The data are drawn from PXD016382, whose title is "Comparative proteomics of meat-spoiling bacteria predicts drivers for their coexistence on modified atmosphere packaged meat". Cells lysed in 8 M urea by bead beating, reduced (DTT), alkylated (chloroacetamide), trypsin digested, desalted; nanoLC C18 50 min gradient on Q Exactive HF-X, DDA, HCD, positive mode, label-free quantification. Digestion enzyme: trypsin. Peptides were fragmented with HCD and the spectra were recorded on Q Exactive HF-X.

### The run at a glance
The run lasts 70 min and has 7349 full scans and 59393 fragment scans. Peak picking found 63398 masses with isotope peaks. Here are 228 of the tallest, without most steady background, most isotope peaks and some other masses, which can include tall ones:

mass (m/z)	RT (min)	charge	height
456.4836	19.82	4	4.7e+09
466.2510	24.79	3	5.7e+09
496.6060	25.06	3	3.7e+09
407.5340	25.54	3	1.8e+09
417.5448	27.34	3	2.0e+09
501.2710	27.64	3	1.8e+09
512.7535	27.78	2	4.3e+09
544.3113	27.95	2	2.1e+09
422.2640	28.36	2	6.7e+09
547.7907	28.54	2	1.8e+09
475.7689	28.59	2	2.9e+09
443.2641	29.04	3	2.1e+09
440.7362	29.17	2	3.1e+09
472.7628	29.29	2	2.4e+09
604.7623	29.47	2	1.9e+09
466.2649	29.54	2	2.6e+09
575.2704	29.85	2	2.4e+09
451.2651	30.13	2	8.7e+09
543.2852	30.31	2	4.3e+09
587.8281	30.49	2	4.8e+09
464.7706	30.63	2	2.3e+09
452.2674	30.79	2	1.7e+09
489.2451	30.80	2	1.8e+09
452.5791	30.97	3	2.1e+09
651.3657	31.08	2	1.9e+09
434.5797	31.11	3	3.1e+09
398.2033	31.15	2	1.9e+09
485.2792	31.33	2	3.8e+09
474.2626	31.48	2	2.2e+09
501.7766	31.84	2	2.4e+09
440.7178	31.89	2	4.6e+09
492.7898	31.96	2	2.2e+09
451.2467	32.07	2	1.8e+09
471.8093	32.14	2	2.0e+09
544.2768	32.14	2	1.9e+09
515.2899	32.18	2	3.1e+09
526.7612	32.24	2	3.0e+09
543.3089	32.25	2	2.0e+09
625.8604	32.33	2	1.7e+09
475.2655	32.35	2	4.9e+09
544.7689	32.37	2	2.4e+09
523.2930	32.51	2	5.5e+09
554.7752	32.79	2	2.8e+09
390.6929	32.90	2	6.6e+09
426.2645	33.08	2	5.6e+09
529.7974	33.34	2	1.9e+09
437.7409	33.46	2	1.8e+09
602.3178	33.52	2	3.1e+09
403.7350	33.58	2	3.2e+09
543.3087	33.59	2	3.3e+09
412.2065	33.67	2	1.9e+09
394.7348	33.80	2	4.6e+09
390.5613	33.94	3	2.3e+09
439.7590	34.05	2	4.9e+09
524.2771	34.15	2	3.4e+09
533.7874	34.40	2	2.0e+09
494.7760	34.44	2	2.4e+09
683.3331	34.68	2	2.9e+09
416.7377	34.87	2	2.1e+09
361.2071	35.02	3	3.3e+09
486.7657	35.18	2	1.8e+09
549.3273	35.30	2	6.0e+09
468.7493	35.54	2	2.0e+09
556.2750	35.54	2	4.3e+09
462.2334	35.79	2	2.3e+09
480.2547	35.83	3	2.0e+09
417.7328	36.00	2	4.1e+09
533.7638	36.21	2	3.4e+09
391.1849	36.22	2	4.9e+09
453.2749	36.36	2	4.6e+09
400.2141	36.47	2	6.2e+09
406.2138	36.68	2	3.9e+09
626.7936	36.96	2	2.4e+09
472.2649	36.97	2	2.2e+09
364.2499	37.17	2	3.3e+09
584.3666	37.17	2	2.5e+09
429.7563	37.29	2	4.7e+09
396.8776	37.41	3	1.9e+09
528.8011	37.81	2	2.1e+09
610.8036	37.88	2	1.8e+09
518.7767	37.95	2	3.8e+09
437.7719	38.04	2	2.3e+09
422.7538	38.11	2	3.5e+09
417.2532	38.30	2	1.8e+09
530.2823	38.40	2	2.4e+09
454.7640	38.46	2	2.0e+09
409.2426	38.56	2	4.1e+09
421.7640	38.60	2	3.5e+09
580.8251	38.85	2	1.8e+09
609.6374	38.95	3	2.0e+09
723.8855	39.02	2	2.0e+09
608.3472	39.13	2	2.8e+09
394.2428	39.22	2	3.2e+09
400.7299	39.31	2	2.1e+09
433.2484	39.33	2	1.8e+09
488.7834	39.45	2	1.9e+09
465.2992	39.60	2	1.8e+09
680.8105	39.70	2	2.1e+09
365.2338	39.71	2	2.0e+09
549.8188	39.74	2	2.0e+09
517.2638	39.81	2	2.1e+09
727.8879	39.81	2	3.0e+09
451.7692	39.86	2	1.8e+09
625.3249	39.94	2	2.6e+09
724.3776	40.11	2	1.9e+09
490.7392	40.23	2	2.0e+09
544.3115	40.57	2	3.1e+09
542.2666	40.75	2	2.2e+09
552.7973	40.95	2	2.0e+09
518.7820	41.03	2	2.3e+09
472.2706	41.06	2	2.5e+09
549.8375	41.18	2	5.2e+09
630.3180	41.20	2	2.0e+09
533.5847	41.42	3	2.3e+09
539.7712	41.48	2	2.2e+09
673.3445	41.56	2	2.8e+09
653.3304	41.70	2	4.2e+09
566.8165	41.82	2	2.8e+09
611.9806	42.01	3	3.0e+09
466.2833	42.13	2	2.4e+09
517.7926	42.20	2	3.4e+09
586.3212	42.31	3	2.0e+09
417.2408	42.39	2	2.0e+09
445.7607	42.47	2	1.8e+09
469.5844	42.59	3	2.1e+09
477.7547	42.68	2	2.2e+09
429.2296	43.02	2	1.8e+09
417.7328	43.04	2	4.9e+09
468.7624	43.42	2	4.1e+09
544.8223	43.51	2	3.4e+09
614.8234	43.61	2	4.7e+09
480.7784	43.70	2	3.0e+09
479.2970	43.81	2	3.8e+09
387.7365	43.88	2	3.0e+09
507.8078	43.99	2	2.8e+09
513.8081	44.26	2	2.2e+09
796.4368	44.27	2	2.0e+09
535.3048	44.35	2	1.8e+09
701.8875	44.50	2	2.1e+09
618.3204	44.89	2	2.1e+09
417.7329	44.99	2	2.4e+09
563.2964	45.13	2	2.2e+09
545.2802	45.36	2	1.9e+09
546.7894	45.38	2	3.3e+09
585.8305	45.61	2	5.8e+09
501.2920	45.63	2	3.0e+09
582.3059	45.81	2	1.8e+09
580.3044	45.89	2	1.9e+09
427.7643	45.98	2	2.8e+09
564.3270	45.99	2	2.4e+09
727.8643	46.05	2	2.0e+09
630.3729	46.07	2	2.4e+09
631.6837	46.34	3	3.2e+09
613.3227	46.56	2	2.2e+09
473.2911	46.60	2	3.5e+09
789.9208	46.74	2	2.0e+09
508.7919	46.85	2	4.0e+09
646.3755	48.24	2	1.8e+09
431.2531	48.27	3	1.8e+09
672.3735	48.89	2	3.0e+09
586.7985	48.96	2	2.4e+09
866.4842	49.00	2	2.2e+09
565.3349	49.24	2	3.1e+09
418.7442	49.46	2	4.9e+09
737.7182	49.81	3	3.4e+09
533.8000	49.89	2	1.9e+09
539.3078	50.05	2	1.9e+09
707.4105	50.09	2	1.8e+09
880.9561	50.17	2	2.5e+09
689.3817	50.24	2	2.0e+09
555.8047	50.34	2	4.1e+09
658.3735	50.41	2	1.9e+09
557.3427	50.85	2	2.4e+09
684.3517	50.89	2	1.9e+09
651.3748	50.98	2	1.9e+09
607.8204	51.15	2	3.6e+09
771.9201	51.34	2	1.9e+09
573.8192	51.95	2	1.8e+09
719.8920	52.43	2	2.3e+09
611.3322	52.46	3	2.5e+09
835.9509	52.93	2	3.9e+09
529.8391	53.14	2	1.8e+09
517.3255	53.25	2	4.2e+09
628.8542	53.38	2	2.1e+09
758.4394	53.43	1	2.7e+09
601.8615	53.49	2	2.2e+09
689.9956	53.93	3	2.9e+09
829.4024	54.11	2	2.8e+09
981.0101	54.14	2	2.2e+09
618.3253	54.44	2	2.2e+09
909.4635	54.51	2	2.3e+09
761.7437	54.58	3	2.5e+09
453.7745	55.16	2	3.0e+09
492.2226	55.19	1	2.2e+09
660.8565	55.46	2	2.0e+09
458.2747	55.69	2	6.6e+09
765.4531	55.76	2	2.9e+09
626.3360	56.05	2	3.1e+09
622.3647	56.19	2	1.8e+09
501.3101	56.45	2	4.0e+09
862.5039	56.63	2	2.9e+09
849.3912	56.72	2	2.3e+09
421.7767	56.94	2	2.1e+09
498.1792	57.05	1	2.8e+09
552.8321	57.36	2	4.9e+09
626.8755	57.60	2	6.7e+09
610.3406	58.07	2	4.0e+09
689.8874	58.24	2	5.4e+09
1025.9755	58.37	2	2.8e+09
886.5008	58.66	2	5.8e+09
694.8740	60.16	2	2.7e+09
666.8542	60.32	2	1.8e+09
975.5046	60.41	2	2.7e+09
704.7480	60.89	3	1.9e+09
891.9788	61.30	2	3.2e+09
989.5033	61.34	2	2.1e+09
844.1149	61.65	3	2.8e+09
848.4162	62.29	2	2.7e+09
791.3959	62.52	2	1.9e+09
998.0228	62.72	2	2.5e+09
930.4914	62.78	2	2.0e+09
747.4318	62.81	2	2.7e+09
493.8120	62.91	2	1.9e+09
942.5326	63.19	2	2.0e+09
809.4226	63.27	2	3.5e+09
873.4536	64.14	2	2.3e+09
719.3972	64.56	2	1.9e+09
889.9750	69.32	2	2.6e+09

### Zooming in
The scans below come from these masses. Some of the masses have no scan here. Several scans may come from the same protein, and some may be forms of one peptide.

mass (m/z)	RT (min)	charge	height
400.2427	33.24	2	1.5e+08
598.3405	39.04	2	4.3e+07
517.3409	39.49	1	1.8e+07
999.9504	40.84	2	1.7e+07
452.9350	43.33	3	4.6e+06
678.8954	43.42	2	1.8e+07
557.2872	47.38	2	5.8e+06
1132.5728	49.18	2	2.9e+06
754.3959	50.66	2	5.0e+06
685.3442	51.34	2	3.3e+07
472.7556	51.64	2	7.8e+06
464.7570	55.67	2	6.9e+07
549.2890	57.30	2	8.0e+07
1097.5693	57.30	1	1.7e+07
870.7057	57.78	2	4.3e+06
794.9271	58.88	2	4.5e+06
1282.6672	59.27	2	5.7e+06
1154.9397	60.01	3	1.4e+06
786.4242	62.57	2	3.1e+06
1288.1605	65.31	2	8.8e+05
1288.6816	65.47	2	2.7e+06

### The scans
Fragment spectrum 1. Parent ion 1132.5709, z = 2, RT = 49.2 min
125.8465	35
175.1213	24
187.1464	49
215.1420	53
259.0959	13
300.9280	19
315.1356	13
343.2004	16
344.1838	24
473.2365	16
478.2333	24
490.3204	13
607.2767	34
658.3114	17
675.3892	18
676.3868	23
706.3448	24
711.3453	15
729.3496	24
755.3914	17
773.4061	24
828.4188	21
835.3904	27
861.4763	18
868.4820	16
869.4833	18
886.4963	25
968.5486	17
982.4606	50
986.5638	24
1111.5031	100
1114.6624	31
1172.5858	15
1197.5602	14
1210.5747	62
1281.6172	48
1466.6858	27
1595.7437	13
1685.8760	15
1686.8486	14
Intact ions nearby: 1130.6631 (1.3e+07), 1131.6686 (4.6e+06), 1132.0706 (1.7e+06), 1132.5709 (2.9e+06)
Peaks accounted for: none made
Top hit: no confident match

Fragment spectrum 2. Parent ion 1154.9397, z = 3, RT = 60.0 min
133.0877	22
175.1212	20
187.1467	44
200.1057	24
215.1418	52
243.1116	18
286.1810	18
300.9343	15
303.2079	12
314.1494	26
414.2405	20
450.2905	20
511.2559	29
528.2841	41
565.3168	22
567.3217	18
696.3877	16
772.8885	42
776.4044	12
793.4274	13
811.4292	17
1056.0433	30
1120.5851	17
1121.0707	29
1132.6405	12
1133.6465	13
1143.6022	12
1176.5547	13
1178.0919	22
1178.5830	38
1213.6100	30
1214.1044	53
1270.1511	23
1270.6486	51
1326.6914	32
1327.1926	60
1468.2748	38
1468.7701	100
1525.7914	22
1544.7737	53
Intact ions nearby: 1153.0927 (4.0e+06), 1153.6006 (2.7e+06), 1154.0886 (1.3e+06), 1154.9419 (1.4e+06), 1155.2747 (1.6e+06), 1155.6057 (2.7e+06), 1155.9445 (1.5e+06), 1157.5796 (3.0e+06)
Peaks accounted for: 175.1212: y1, 450.2905: y3, 565.3168: y4, 1176.5547: y9, 1544.7737: y13, 772.8885: y13^2, 1056.0433: y19^2, 1120.5851: y20^2, 1178.0919: y21^2, 1213.6100: y22^2, 1270.1511: y23^2, 1468.2748: y27^2, 215.1418: b2, 286.1810: b3, 414.2405: b4, 528.2841: b5, 811.4292: b8, 1326.6914: b26^2, 511.2559: b5-NH3, 793.4274: b8-H2O, 187.1467: a2, 200.1057: AQ internal, 243.1116: QN internal, 314.1494: AQN internal, 567.3217: PVAALD internal, 1214.1044: y22^2 isotope, 1270.6486: y23^2 isotope, 1327.1926: b26^2 isotope, 1468.7701: y27^2 isotope
Top hit: TLAQNPSVLLADEPVAALDPVTAHEVMDDFKR [0.90]

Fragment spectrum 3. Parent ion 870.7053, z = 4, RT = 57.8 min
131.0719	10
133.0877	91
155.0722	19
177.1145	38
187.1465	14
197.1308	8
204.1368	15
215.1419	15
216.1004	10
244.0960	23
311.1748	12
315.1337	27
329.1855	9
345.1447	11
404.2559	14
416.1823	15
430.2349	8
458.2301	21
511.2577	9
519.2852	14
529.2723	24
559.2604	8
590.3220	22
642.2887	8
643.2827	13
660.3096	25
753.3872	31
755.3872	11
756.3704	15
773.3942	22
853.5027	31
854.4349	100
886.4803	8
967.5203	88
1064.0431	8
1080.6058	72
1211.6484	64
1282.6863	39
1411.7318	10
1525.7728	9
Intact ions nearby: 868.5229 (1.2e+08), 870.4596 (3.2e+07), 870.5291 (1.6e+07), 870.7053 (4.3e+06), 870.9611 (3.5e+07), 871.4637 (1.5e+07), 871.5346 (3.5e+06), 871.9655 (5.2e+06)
Peaks accounted for: none made
Top hit: not identified

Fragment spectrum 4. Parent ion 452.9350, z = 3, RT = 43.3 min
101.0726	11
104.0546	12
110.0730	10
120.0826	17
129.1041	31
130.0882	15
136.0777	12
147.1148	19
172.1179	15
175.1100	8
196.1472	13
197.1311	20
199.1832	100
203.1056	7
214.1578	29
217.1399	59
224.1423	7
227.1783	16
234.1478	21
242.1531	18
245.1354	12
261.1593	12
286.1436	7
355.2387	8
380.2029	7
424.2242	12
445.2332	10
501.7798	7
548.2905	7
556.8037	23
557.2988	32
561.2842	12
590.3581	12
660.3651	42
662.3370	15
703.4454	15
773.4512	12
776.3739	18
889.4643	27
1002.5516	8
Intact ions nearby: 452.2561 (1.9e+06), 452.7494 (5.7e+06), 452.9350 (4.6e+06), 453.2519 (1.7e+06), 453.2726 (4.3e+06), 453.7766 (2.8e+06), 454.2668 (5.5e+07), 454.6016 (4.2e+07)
Peaks accounted for: 147.1148: y1, 261.1593: y2, 424.2242: y3, 561.2842: y4, 662.3370: y5, 776.3739: y6, 889.4643: y7, 445.2332: y7^2, 1002.5516: y8, 501.7798: y8^2, 227.1783: b2, 355.2387: b3, 129.1041: y1-H2O, 130.0882: y1-NH3, 556.8037: y9-H2O^2, 557.2988: y9-NH3^2, 199.1832: a2, 214.1578: IQ-CO internal, 242.1531: IQ internal, 101.0726: Q immonium, 110.0730: H immonium, 136.0777: Y immonium
Top hit: LIQILNTHYNK [0.90]

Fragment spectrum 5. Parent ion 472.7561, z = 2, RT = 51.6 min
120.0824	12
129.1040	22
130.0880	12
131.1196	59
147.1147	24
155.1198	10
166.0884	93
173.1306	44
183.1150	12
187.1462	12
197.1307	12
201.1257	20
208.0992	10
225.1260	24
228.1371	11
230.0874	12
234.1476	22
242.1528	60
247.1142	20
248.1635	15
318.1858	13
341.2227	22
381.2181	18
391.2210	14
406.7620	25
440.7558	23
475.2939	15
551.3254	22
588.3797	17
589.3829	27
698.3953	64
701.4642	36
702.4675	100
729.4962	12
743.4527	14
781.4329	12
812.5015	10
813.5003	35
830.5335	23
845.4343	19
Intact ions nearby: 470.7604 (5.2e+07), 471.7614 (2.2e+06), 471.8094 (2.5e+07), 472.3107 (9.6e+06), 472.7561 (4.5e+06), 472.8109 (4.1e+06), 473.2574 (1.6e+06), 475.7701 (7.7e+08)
Peaks accounted for: 147.1147: y1, 234.1476: y2, 381.2181: y3, 551.3254: y5, 698.3953: y6, 845.4343: y7, 247.1142: b2, 129.1040: y1-H2O, 130.0880: y1-NH3, 781.4329: y7-CH4SO, 183.1150: b2-CH4SO, 440.7558: p-CH4SO^2, 318.1858: FGL internal, 120.0824: F immonium
Top hit: VM(+15.99)FGLFSK [0.99]

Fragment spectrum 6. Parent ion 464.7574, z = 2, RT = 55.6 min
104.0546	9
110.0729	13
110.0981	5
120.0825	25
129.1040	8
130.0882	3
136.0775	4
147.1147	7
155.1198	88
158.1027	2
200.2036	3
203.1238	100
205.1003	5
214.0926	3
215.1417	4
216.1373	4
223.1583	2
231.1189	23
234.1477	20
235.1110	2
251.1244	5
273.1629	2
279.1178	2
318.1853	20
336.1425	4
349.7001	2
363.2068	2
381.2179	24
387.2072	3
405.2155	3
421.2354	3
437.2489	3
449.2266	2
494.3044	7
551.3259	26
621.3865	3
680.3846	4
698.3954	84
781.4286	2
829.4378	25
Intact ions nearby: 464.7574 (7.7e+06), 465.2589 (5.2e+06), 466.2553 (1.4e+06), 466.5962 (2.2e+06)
Relative to scan 5, this peptide measures about 16.00 Da lighter. The peaks in common include that scan's y1, y2, y3, y5 and y6. Shifted by that mass: scan 5's b2 to 231.1189, y7 to 829.4378.
Peaks accounted for: 147.1147: y1, 234.1477: y2, 381.2179: y3, 494.3044: y4, 551.3259: y5, 698.3954: y6, 349.7001: y6^2, 829.4378: y7, 231.1189: b2, 129.1040: y1-H2O, 130.0882: y1-NH3, 216.1373: y2-H2O, 363.2068: y3-H2O, 680.3846: y6-H2O, 203.1238: a2, 205.1003: FG internal, 235.1110: FS internal, 251.1244: MF-CO internal, 279.1178: MF internal, 318.1853: FGL internal, 336.1425: MFG internal, 405.2155: GLFS internal, 449.2266: MFGL internal, 104.0546: M immonium, 120.0825: F immonium
Top hit: VMFGLFSK [0.99]

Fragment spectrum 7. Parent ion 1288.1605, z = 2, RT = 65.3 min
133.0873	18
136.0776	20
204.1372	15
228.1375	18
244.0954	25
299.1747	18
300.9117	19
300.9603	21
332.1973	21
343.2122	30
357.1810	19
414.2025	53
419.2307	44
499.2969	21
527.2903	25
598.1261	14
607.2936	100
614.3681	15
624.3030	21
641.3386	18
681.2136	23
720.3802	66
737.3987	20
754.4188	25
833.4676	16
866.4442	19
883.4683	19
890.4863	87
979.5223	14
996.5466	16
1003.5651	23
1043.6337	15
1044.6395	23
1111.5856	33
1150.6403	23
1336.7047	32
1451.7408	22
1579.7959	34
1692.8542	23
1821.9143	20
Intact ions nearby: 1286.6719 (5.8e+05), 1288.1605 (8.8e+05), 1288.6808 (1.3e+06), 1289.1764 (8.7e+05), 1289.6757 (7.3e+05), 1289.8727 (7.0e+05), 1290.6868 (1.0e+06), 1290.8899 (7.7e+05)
Peaks accounted for: 204.1372: y2, 332.1973: y4, 419.2307: y5, 607.2936: y7, 720.3802: y8, 833.4676: y9, 890.4863: y10, 1003.5651: y11, 1150.6403: y12, 1336.7047: y14, 1451.7408: y15, 1579.7959: y16, 1821.9143: y18, 299.1747: b3, 414.2025: b4, 527.2903: b5, 641.3386: b6, 754.4188: b7, 883.4683: b8, 996.5466: b9, 624.3030: b6-NH3, 737.3987: b7-NH3, 866.4442: b8-NH3, 979.5223: b9-NH3, 499.2969: a5, 228.1375: IN internal, 244.0954: QD internal, 357.1810: LQD internal
Top hit: GLQDINLEIQDGEFIGIIGMSGAGK [0.90]

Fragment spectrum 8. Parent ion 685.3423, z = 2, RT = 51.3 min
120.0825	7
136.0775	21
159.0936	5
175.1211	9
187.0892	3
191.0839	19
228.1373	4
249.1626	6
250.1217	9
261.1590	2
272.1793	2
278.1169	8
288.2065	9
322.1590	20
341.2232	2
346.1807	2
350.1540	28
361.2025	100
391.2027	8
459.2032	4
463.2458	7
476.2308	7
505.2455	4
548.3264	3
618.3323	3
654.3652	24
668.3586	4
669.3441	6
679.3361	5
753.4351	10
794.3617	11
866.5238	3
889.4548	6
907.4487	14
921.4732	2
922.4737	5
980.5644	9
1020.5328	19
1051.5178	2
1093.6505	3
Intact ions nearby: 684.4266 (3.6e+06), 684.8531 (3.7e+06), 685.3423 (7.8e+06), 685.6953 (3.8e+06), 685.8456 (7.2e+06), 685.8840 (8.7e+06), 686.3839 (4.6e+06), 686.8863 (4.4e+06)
Peaks accounted for: 261.1590: y2, 679.3361: y6, 794.3617: y7, 907.4487: y8, 1020.5328: y9, 350.1540: b2, 322.1590: a2, 136.0775: Y immonium, 159.0936: W immonium
Top hit: YWLIDTDTTNK [0.99]

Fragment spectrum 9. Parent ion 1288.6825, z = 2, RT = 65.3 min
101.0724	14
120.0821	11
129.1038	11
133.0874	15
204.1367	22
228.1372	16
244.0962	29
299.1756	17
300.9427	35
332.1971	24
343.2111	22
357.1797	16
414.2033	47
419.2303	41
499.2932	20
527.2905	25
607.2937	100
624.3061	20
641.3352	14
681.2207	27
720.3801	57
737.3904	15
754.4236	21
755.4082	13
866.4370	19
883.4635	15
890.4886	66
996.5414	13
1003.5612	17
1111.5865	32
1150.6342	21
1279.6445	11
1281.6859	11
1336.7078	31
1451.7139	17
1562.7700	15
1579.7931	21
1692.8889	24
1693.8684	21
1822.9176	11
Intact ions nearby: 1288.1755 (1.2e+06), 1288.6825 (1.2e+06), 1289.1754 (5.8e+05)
Peaks accounted for: 204.1367: y2, 332.1971: y4, 419.2303: y5, 607.2937: y7, 720.3801: y8, 890.4886: y10, 1150.6342: y12, 1336.7078: y14, 1579.7931: y16, 1692.8889: y17, 299.1756: b3, 414.2033: b4, 527.2905: b5, 641.3352: b6, 754.4236: b7, 883.4635: b8, 996.5414: b9, 129.1038: y1-H2O, 1562.7700: y16-NH3, 624.3061: b6-NH3, 737.3904: b7-NH3, 866.4370: b8-NH3, 499.2932: a5, 228.1372: IN internal, 244.0962: QD internal, 357.1797: LQD internal, 101.0724: Q immonium, 120.0821: F immonium
Top hit: GLQDINLEIQDGEFIGIIGMSGAGK isolated at M+1 [0.99]

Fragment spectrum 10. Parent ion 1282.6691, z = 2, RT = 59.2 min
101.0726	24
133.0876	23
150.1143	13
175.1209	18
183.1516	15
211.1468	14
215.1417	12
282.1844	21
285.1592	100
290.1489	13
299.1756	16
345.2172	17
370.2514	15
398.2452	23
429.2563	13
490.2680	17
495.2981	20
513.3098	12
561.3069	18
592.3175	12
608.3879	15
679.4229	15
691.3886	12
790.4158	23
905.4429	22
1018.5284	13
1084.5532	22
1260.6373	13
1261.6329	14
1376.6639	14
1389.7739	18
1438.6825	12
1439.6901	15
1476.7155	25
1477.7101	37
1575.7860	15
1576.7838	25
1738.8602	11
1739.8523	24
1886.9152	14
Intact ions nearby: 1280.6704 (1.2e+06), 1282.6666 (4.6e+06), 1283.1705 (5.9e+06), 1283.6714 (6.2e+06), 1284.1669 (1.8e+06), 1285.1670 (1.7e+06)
Peaks accounted for: 175.1209: y1, 290.1489: y2, 490.2680: y4, 561.3069: y5, 790.4158: y7, 905.4429: y8, 1018.5284: y9, 1260.6373: y11, 1476.7155: y13, 1575.7860: y14, 1738.8602: y15, 285.1592: b3, 398.2452: b4, 495.2981: b5, 608.3879: b6, 679.4229: b7, 370.2514: a4, 183.1516: LP-CO internal, 211.1468: LP internal, 282.1844: PIA internal, 299.1756: GQL internal, 429.2563: PIAF internal, 592.3175: PIAFY internal, 691.3886: PIAFYV internal, 101.0726: Q immonium, 1261.6329: y11 isotope, 1477.7101: y13 isotope, 1576.7838: y14 isotope
Top hit: VGQLPIAFYVTDNQIDTQASIDR [0.99]

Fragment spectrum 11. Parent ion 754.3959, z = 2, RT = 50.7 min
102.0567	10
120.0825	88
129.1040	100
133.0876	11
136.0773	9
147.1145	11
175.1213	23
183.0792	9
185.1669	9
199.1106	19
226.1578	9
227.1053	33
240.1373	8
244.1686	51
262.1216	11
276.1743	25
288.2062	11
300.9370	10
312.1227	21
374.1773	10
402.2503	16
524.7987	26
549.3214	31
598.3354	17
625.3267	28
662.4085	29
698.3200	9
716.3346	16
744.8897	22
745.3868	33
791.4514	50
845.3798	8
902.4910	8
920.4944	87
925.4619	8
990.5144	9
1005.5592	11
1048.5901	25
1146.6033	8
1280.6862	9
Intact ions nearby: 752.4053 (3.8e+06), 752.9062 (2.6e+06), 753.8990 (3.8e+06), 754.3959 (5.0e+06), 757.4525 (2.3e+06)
Peaks accounted for: none made
Top hit: unknown

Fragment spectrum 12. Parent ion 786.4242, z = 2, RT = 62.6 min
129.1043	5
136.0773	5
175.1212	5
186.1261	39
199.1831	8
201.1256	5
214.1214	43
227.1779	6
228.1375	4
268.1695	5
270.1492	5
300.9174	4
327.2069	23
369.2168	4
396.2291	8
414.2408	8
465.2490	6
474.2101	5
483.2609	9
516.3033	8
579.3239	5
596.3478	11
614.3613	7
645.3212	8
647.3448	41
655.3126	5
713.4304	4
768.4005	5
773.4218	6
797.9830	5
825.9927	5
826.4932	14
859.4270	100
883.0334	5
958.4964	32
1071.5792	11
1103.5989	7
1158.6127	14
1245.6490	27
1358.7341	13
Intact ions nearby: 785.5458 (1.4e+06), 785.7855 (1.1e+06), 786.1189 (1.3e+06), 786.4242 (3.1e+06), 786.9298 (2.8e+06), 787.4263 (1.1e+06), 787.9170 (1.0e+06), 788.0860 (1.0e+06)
Peaks accounted for: 175.1212: y1, 516.3033: y4, 647.3448: y5, 859.4270: y7, 958.4964: y8, 1071.5792: y9, 1158.6127: y10, 1245.6490: y11, 1358.7341: y12, 214.1214: b2, 327.2069: b3, 414.2408: b4, 614.3613: b6, 713.4304: b7, 396.2291: b4-H2O, 483.2609: b5-H2O, 596.3478: b6-H2O, 186.1261: a2, 201.1256: LS internal
Top hit: NVLSSLVPDMPIMR [0.90]

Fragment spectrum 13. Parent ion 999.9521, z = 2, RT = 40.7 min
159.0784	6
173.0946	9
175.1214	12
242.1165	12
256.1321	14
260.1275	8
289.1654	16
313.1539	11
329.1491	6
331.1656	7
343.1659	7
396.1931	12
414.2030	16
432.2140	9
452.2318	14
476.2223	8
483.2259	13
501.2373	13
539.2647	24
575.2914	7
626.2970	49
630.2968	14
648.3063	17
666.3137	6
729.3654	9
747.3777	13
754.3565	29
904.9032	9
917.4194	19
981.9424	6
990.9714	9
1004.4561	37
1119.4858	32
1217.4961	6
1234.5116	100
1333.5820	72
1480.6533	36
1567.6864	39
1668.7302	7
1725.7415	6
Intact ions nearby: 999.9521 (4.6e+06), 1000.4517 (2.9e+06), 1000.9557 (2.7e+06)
Peaks accounted for: 175.1214: y1, 289.1654: y2, 452.2318: y3, 539.2647: y4, 626.2970: y5, 754.3565: y6, 917.4194: y7, 1004.4561: y8, 1119.4858: y9, 1234.5116: y10, 1333.5820: y11, 1480.6533: y12, 1567.6864: y13, 1668.7302: y14, 1725.7415: y15, 173.0946: b2, 331.1656: b4, 432.2140: b5, 666.3137: b7, 1217.4961: y10-NH3, 904.9032: y16-H2O^2, 256.1321: b3-H2O, 313.1539: b4-H2O, 414.2030: b5-H2O, 501.2373: b6-H2O, 648.3063: b7-H2O, 747.3777: b8-H2O, 159.0784: TG internal, 242.1165: TTG-H2O internal, 260.1275: TTG internal
Top hit: ATTGTSFVDDSYQSSYNR [0.99]

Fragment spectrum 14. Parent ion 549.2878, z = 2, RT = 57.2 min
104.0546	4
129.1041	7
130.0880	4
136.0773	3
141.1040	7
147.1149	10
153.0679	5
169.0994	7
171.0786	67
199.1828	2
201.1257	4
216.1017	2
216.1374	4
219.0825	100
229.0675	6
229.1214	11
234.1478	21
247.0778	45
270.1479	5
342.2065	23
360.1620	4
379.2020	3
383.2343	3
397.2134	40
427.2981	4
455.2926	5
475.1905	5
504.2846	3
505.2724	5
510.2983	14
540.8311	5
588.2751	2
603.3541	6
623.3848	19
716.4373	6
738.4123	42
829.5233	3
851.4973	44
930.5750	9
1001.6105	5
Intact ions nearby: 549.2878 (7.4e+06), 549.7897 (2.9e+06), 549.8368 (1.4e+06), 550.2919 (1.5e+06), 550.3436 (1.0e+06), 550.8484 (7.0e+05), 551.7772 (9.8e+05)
Peaks accounted for: 147.1149: y1, 234.1478: y2, 397.2134: y3, 510.2983: y4, 623.3848: y5, 738.4123: y6, 851.4973: y7, 247.0778: b2, 360.1620: b3, 475.1905: b4, 588.2751: b5, 129.1041: y1-H2O, 130.0880: y1-NH3, 216.1374: y2-H2O, 379.2020: y3-H2O, 229.0675: b2-H2O, 219.0825: a2, 201.1257: LD-CO internal, 229.1214: LD internal, 342.2065: LDL internal, 455.2926: LDLI internal, 505.2724: DLIY internal, 104.0546: M immonium, 136.0773: Y immonium
Top hit: DMLDLIYSK [0.99]

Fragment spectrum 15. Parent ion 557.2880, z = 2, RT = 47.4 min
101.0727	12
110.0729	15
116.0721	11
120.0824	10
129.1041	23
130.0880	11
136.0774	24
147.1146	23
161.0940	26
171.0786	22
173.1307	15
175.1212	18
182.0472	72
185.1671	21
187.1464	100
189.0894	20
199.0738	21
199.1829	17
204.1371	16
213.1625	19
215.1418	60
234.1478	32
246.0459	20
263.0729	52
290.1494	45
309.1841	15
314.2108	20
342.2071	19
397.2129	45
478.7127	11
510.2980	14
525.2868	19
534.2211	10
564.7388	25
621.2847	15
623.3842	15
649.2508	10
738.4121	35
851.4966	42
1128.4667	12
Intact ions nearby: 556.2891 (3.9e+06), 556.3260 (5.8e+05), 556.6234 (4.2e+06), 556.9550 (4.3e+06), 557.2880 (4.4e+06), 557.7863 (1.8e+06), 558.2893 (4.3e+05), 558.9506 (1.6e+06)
Relative to scan 14, this peptide measures about 16.00 Da heavier. Recurring here: scan 14's y1, y2, y3, y4, y5, y6 and y7. Moved by the same mass: scan 14's b2 to 263.0729.
Peaks accounted for: 147.1146: y1, 234.1478: y2, 397.2129: y3, 510.2980: y4, 623.3842: y5, 738.4121: y6, 851.4966: y7, 263.0729: b2, 129.1041: y1-H2O, 130.0880: y1-NH3, 199.0738: b2-CH4SO, 525.2868: p-CH4SO^2, 342.2071: LDL internal, 136.0774: Y immonium
Top hit: DM(+15.99)LDLIYSK [0.99]

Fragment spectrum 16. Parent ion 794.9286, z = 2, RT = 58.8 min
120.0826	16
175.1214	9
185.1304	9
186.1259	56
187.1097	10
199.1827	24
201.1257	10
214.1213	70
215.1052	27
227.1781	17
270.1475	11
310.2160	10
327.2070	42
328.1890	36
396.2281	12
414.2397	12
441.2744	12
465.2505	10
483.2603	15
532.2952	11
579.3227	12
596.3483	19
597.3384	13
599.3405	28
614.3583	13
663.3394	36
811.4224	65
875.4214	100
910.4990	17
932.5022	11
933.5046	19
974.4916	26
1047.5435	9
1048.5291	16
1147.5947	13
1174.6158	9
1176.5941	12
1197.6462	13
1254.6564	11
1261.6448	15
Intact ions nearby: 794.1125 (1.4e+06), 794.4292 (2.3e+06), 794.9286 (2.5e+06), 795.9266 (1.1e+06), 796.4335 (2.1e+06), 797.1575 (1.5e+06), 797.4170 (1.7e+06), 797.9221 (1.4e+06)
Peaks accounted for: 175.1214: y1, 532.2952: y4, 663.3394: y5, 875.4214: y7, 974.4916: y8, 1174.6158: y10, 1261.6448: y11, 214.1213: b2, 327.2070: b3, 414.2397: b4, 614.3583: b6, 599.3405: y5-CH4SO, 811.4224: y7-CH4SO, 910.4990: y8-CH4SO, 1197.6462: y11-CH4SO, 396.2281: b4-H2O, 483.2603: b5-H2O, 596.3483: b6-H2O, 186.1259: a2, 201.1257: LS internal, 310.2160: LVP internal
Top hit: NVLSSLVPDMPIM(+15.99)R isolated at M+1 [0.95]

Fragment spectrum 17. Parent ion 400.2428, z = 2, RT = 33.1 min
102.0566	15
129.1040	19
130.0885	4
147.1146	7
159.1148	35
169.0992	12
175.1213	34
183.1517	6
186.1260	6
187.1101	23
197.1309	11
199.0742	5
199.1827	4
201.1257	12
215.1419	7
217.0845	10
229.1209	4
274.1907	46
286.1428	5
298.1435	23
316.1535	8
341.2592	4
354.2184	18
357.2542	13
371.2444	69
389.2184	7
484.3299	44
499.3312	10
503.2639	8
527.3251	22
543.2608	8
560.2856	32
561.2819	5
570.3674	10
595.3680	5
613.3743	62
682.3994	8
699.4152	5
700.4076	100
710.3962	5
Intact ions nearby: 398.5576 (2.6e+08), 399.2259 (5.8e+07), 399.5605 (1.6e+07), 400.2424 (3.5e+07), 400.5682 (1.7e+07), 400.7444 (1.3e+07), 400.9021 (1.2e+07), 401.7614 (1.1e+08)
Peaks accounted for: 175.1213: y1, 371.2444: y3, 484.3299: y4, 700.4076: y6, 229.1209: b2, 316.1535: b3, 354.2184: y3-NH3, 682.3994: y6-H2O, 298.1435: b3-H2O, 201.1257: a2, 197.1309: VP internal, 199.0742: ES-H2O internal, 217.0845: ES internal, 102.0566: E immonium
Top hit: VESIVPR [0.70]
Looks chimeric with: KIVGEIGNDVR (3+, m/z 400.57): 274.1907: y2, 341.2592: b3, 389.2184: y3, 503.2639: y4, 527.3251: b5, 560.2856: y5

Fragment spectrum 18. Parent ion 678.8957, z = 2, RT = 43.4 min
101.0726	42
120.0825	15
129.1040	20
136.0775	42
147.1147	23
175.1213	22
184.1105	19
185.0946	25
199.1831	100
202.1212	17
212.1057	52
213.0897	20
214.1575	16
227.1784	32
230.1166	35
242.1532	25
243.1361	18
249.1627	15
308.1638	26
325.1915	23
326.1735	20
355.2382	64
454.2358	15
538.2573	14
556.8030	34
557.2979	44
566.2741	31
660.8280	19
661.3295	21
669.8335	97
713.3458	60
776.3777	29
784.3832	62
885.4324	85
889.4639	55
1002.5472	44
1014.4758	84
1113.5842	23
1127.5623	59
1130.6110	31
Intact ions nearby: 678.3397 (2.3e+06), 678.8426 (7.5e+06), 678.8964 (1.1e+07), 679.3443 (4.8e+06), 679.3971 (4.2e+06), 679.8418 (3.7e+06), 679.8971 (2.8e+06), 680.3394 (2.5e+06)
The same neutral mass as scan 4, at another charge and at about the same time. Recurring here: scan 4's b2, b3, y1, y6, y7 and y8.
Peaks accounted for: 147.1147: y1, 776.3777: y6, 889.4639: y7, 1002.5472: y8, 1130.6110: y9, 227.1784: b2, 355.2382: b3, 129.1040: y1-H2O, 1113.5842: y9-NH3, 556.8030: y9-H2O^2, 557.2979: y9-NH3^2, 199.1831: a2, 101.0726: Q immonium, 136.0775: Y immonium
Top hit: LIQILNTHYNK [0.99]

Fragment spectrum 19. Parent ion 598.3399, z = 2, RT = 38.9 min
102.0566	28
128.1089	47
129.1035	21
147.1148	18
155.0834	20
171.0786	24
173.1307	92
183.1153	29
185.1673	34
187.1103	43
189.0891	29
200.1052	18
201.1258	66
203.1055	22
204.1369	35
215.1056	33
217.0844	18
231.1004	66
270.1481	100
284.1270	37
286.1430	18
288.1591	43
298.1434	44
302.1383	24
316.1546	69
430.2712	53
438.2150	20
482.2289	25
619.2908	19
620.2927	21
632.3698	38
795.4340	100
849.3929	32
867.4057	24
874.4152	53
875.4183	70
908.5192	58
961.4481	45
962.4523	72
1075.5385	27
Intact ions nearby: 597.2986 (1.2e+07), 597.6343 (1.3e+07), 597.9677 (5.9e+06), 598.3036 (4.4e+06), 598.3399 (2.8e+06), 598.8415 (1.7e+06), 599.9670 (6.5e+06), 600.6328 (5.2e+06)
Peaks accounted for: 147.1148: y1, 430.2712: y4, 632.3698: y6, 795.4340: y7, 908.5192: y8, 189.0891: b2, 288.1591: b3, 129.1035: y1-H2O, 171.0786: b2-H2O, 270.1481: b3-H2O, 286.1430: TPS internal
Top hit: STVIYTTPSVK [0.99]
Looks chimeric with: VTDVATEISPSAHYDGK (3+, m/z 597.30): 201.1258: b2, 204.1369: y2, 316.1546: b3, 482.2289: y4, 619.2908: y5, 874.4152: y8, 961.4481: y9

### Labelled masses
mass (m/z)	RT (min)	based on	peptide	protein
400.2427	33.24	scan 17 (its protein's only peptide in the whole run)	VESIVPR (uncertain)	Uncharacterized protein (A0A7Z8G763), if the peptide is right (rests on one peptide)
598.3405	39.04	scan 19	STVIYTTPSVK	Lyzozyme M1 (1,4-beta-N-acetylmuramidase) (A0ABP2BA01)
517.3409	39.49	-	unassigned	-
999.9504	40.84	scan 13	ATTGTSFVDDSYQSSYNR	Lyzozyme M1 (1,4-beta-N-acetylmuramidase) (A0ABP2BA01)
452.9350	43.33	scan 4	LIQILNTHYNK	Lyzozyme M1 (1,4-beta-N-acetylmuramidase) (A0ABP2BA01)
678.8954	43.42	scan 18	LIQILNTHYNK	Lyzozyme M1 (1,4-beta-N-acetylmuramidase) (A0ABP2BA01)
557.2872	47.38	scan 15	DM(+15.99)LDLIYSK	phnC
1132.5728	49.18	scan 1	unassigned	-
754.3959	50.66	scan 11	unassigned	-
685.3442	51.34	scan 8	YWLIDTDTTNK	Lyzozyme M1 (1,4-beta-N-acetylmuramidase) (A0ABP2BA01)
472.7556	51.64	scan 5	VM(+15.99)FGLFSK	phnC
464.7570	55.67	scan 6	VMFGLFSK	phnC
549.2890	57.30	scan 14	DMLDLIYSK	phnC
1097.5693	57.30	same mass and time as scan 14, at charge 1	DMLDLIYSK	phnC
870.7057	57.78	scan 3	unassigned	-
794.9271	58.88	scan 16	NVLSSLVPDMPIM(+15.99)R isolated at M+1	phnC
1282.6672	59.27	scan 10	VGQLPIAFYVTDNQIDTQASIDR	Lyzozyme M1 (1,4-beta-N-acetylmuramidase) (A0ABP2BA01)
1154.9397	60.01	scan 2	TLAQNPSVLLADEPVAALDPVTAHEVMDDFKR	phnC
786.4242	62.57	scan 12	NVLSSLVPDMPIMR	phnC
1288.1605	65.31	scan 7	GLQDINLEIQDGEFIGIIGMSGAGK	phnC
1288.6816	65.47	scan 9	GLQDINLEIQDGEFIGIIGMSGAGK isolated at M+1	phnC

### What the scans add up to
- Scans 2, 5, 6, 7, 9, 12, 14, 15 and 16: 5 peptides of Phosphonate ABC transporter ATP-binding protein (phnC, A0A9Q3SY75). These scans cover residues 17-41, 99-120, 159-190 and 236-244 of its 249 residues.
- Scans 4, 8, 10, 13, 18 and 19: 5 peptides of Lyzozyme M1 (1,4-beta-N-acetylmuramidase) (C122C_1503, A0ABP2BA01). These scans cover residues 87-104, 139-161, 165-186 and 198-208 of its 248 residues.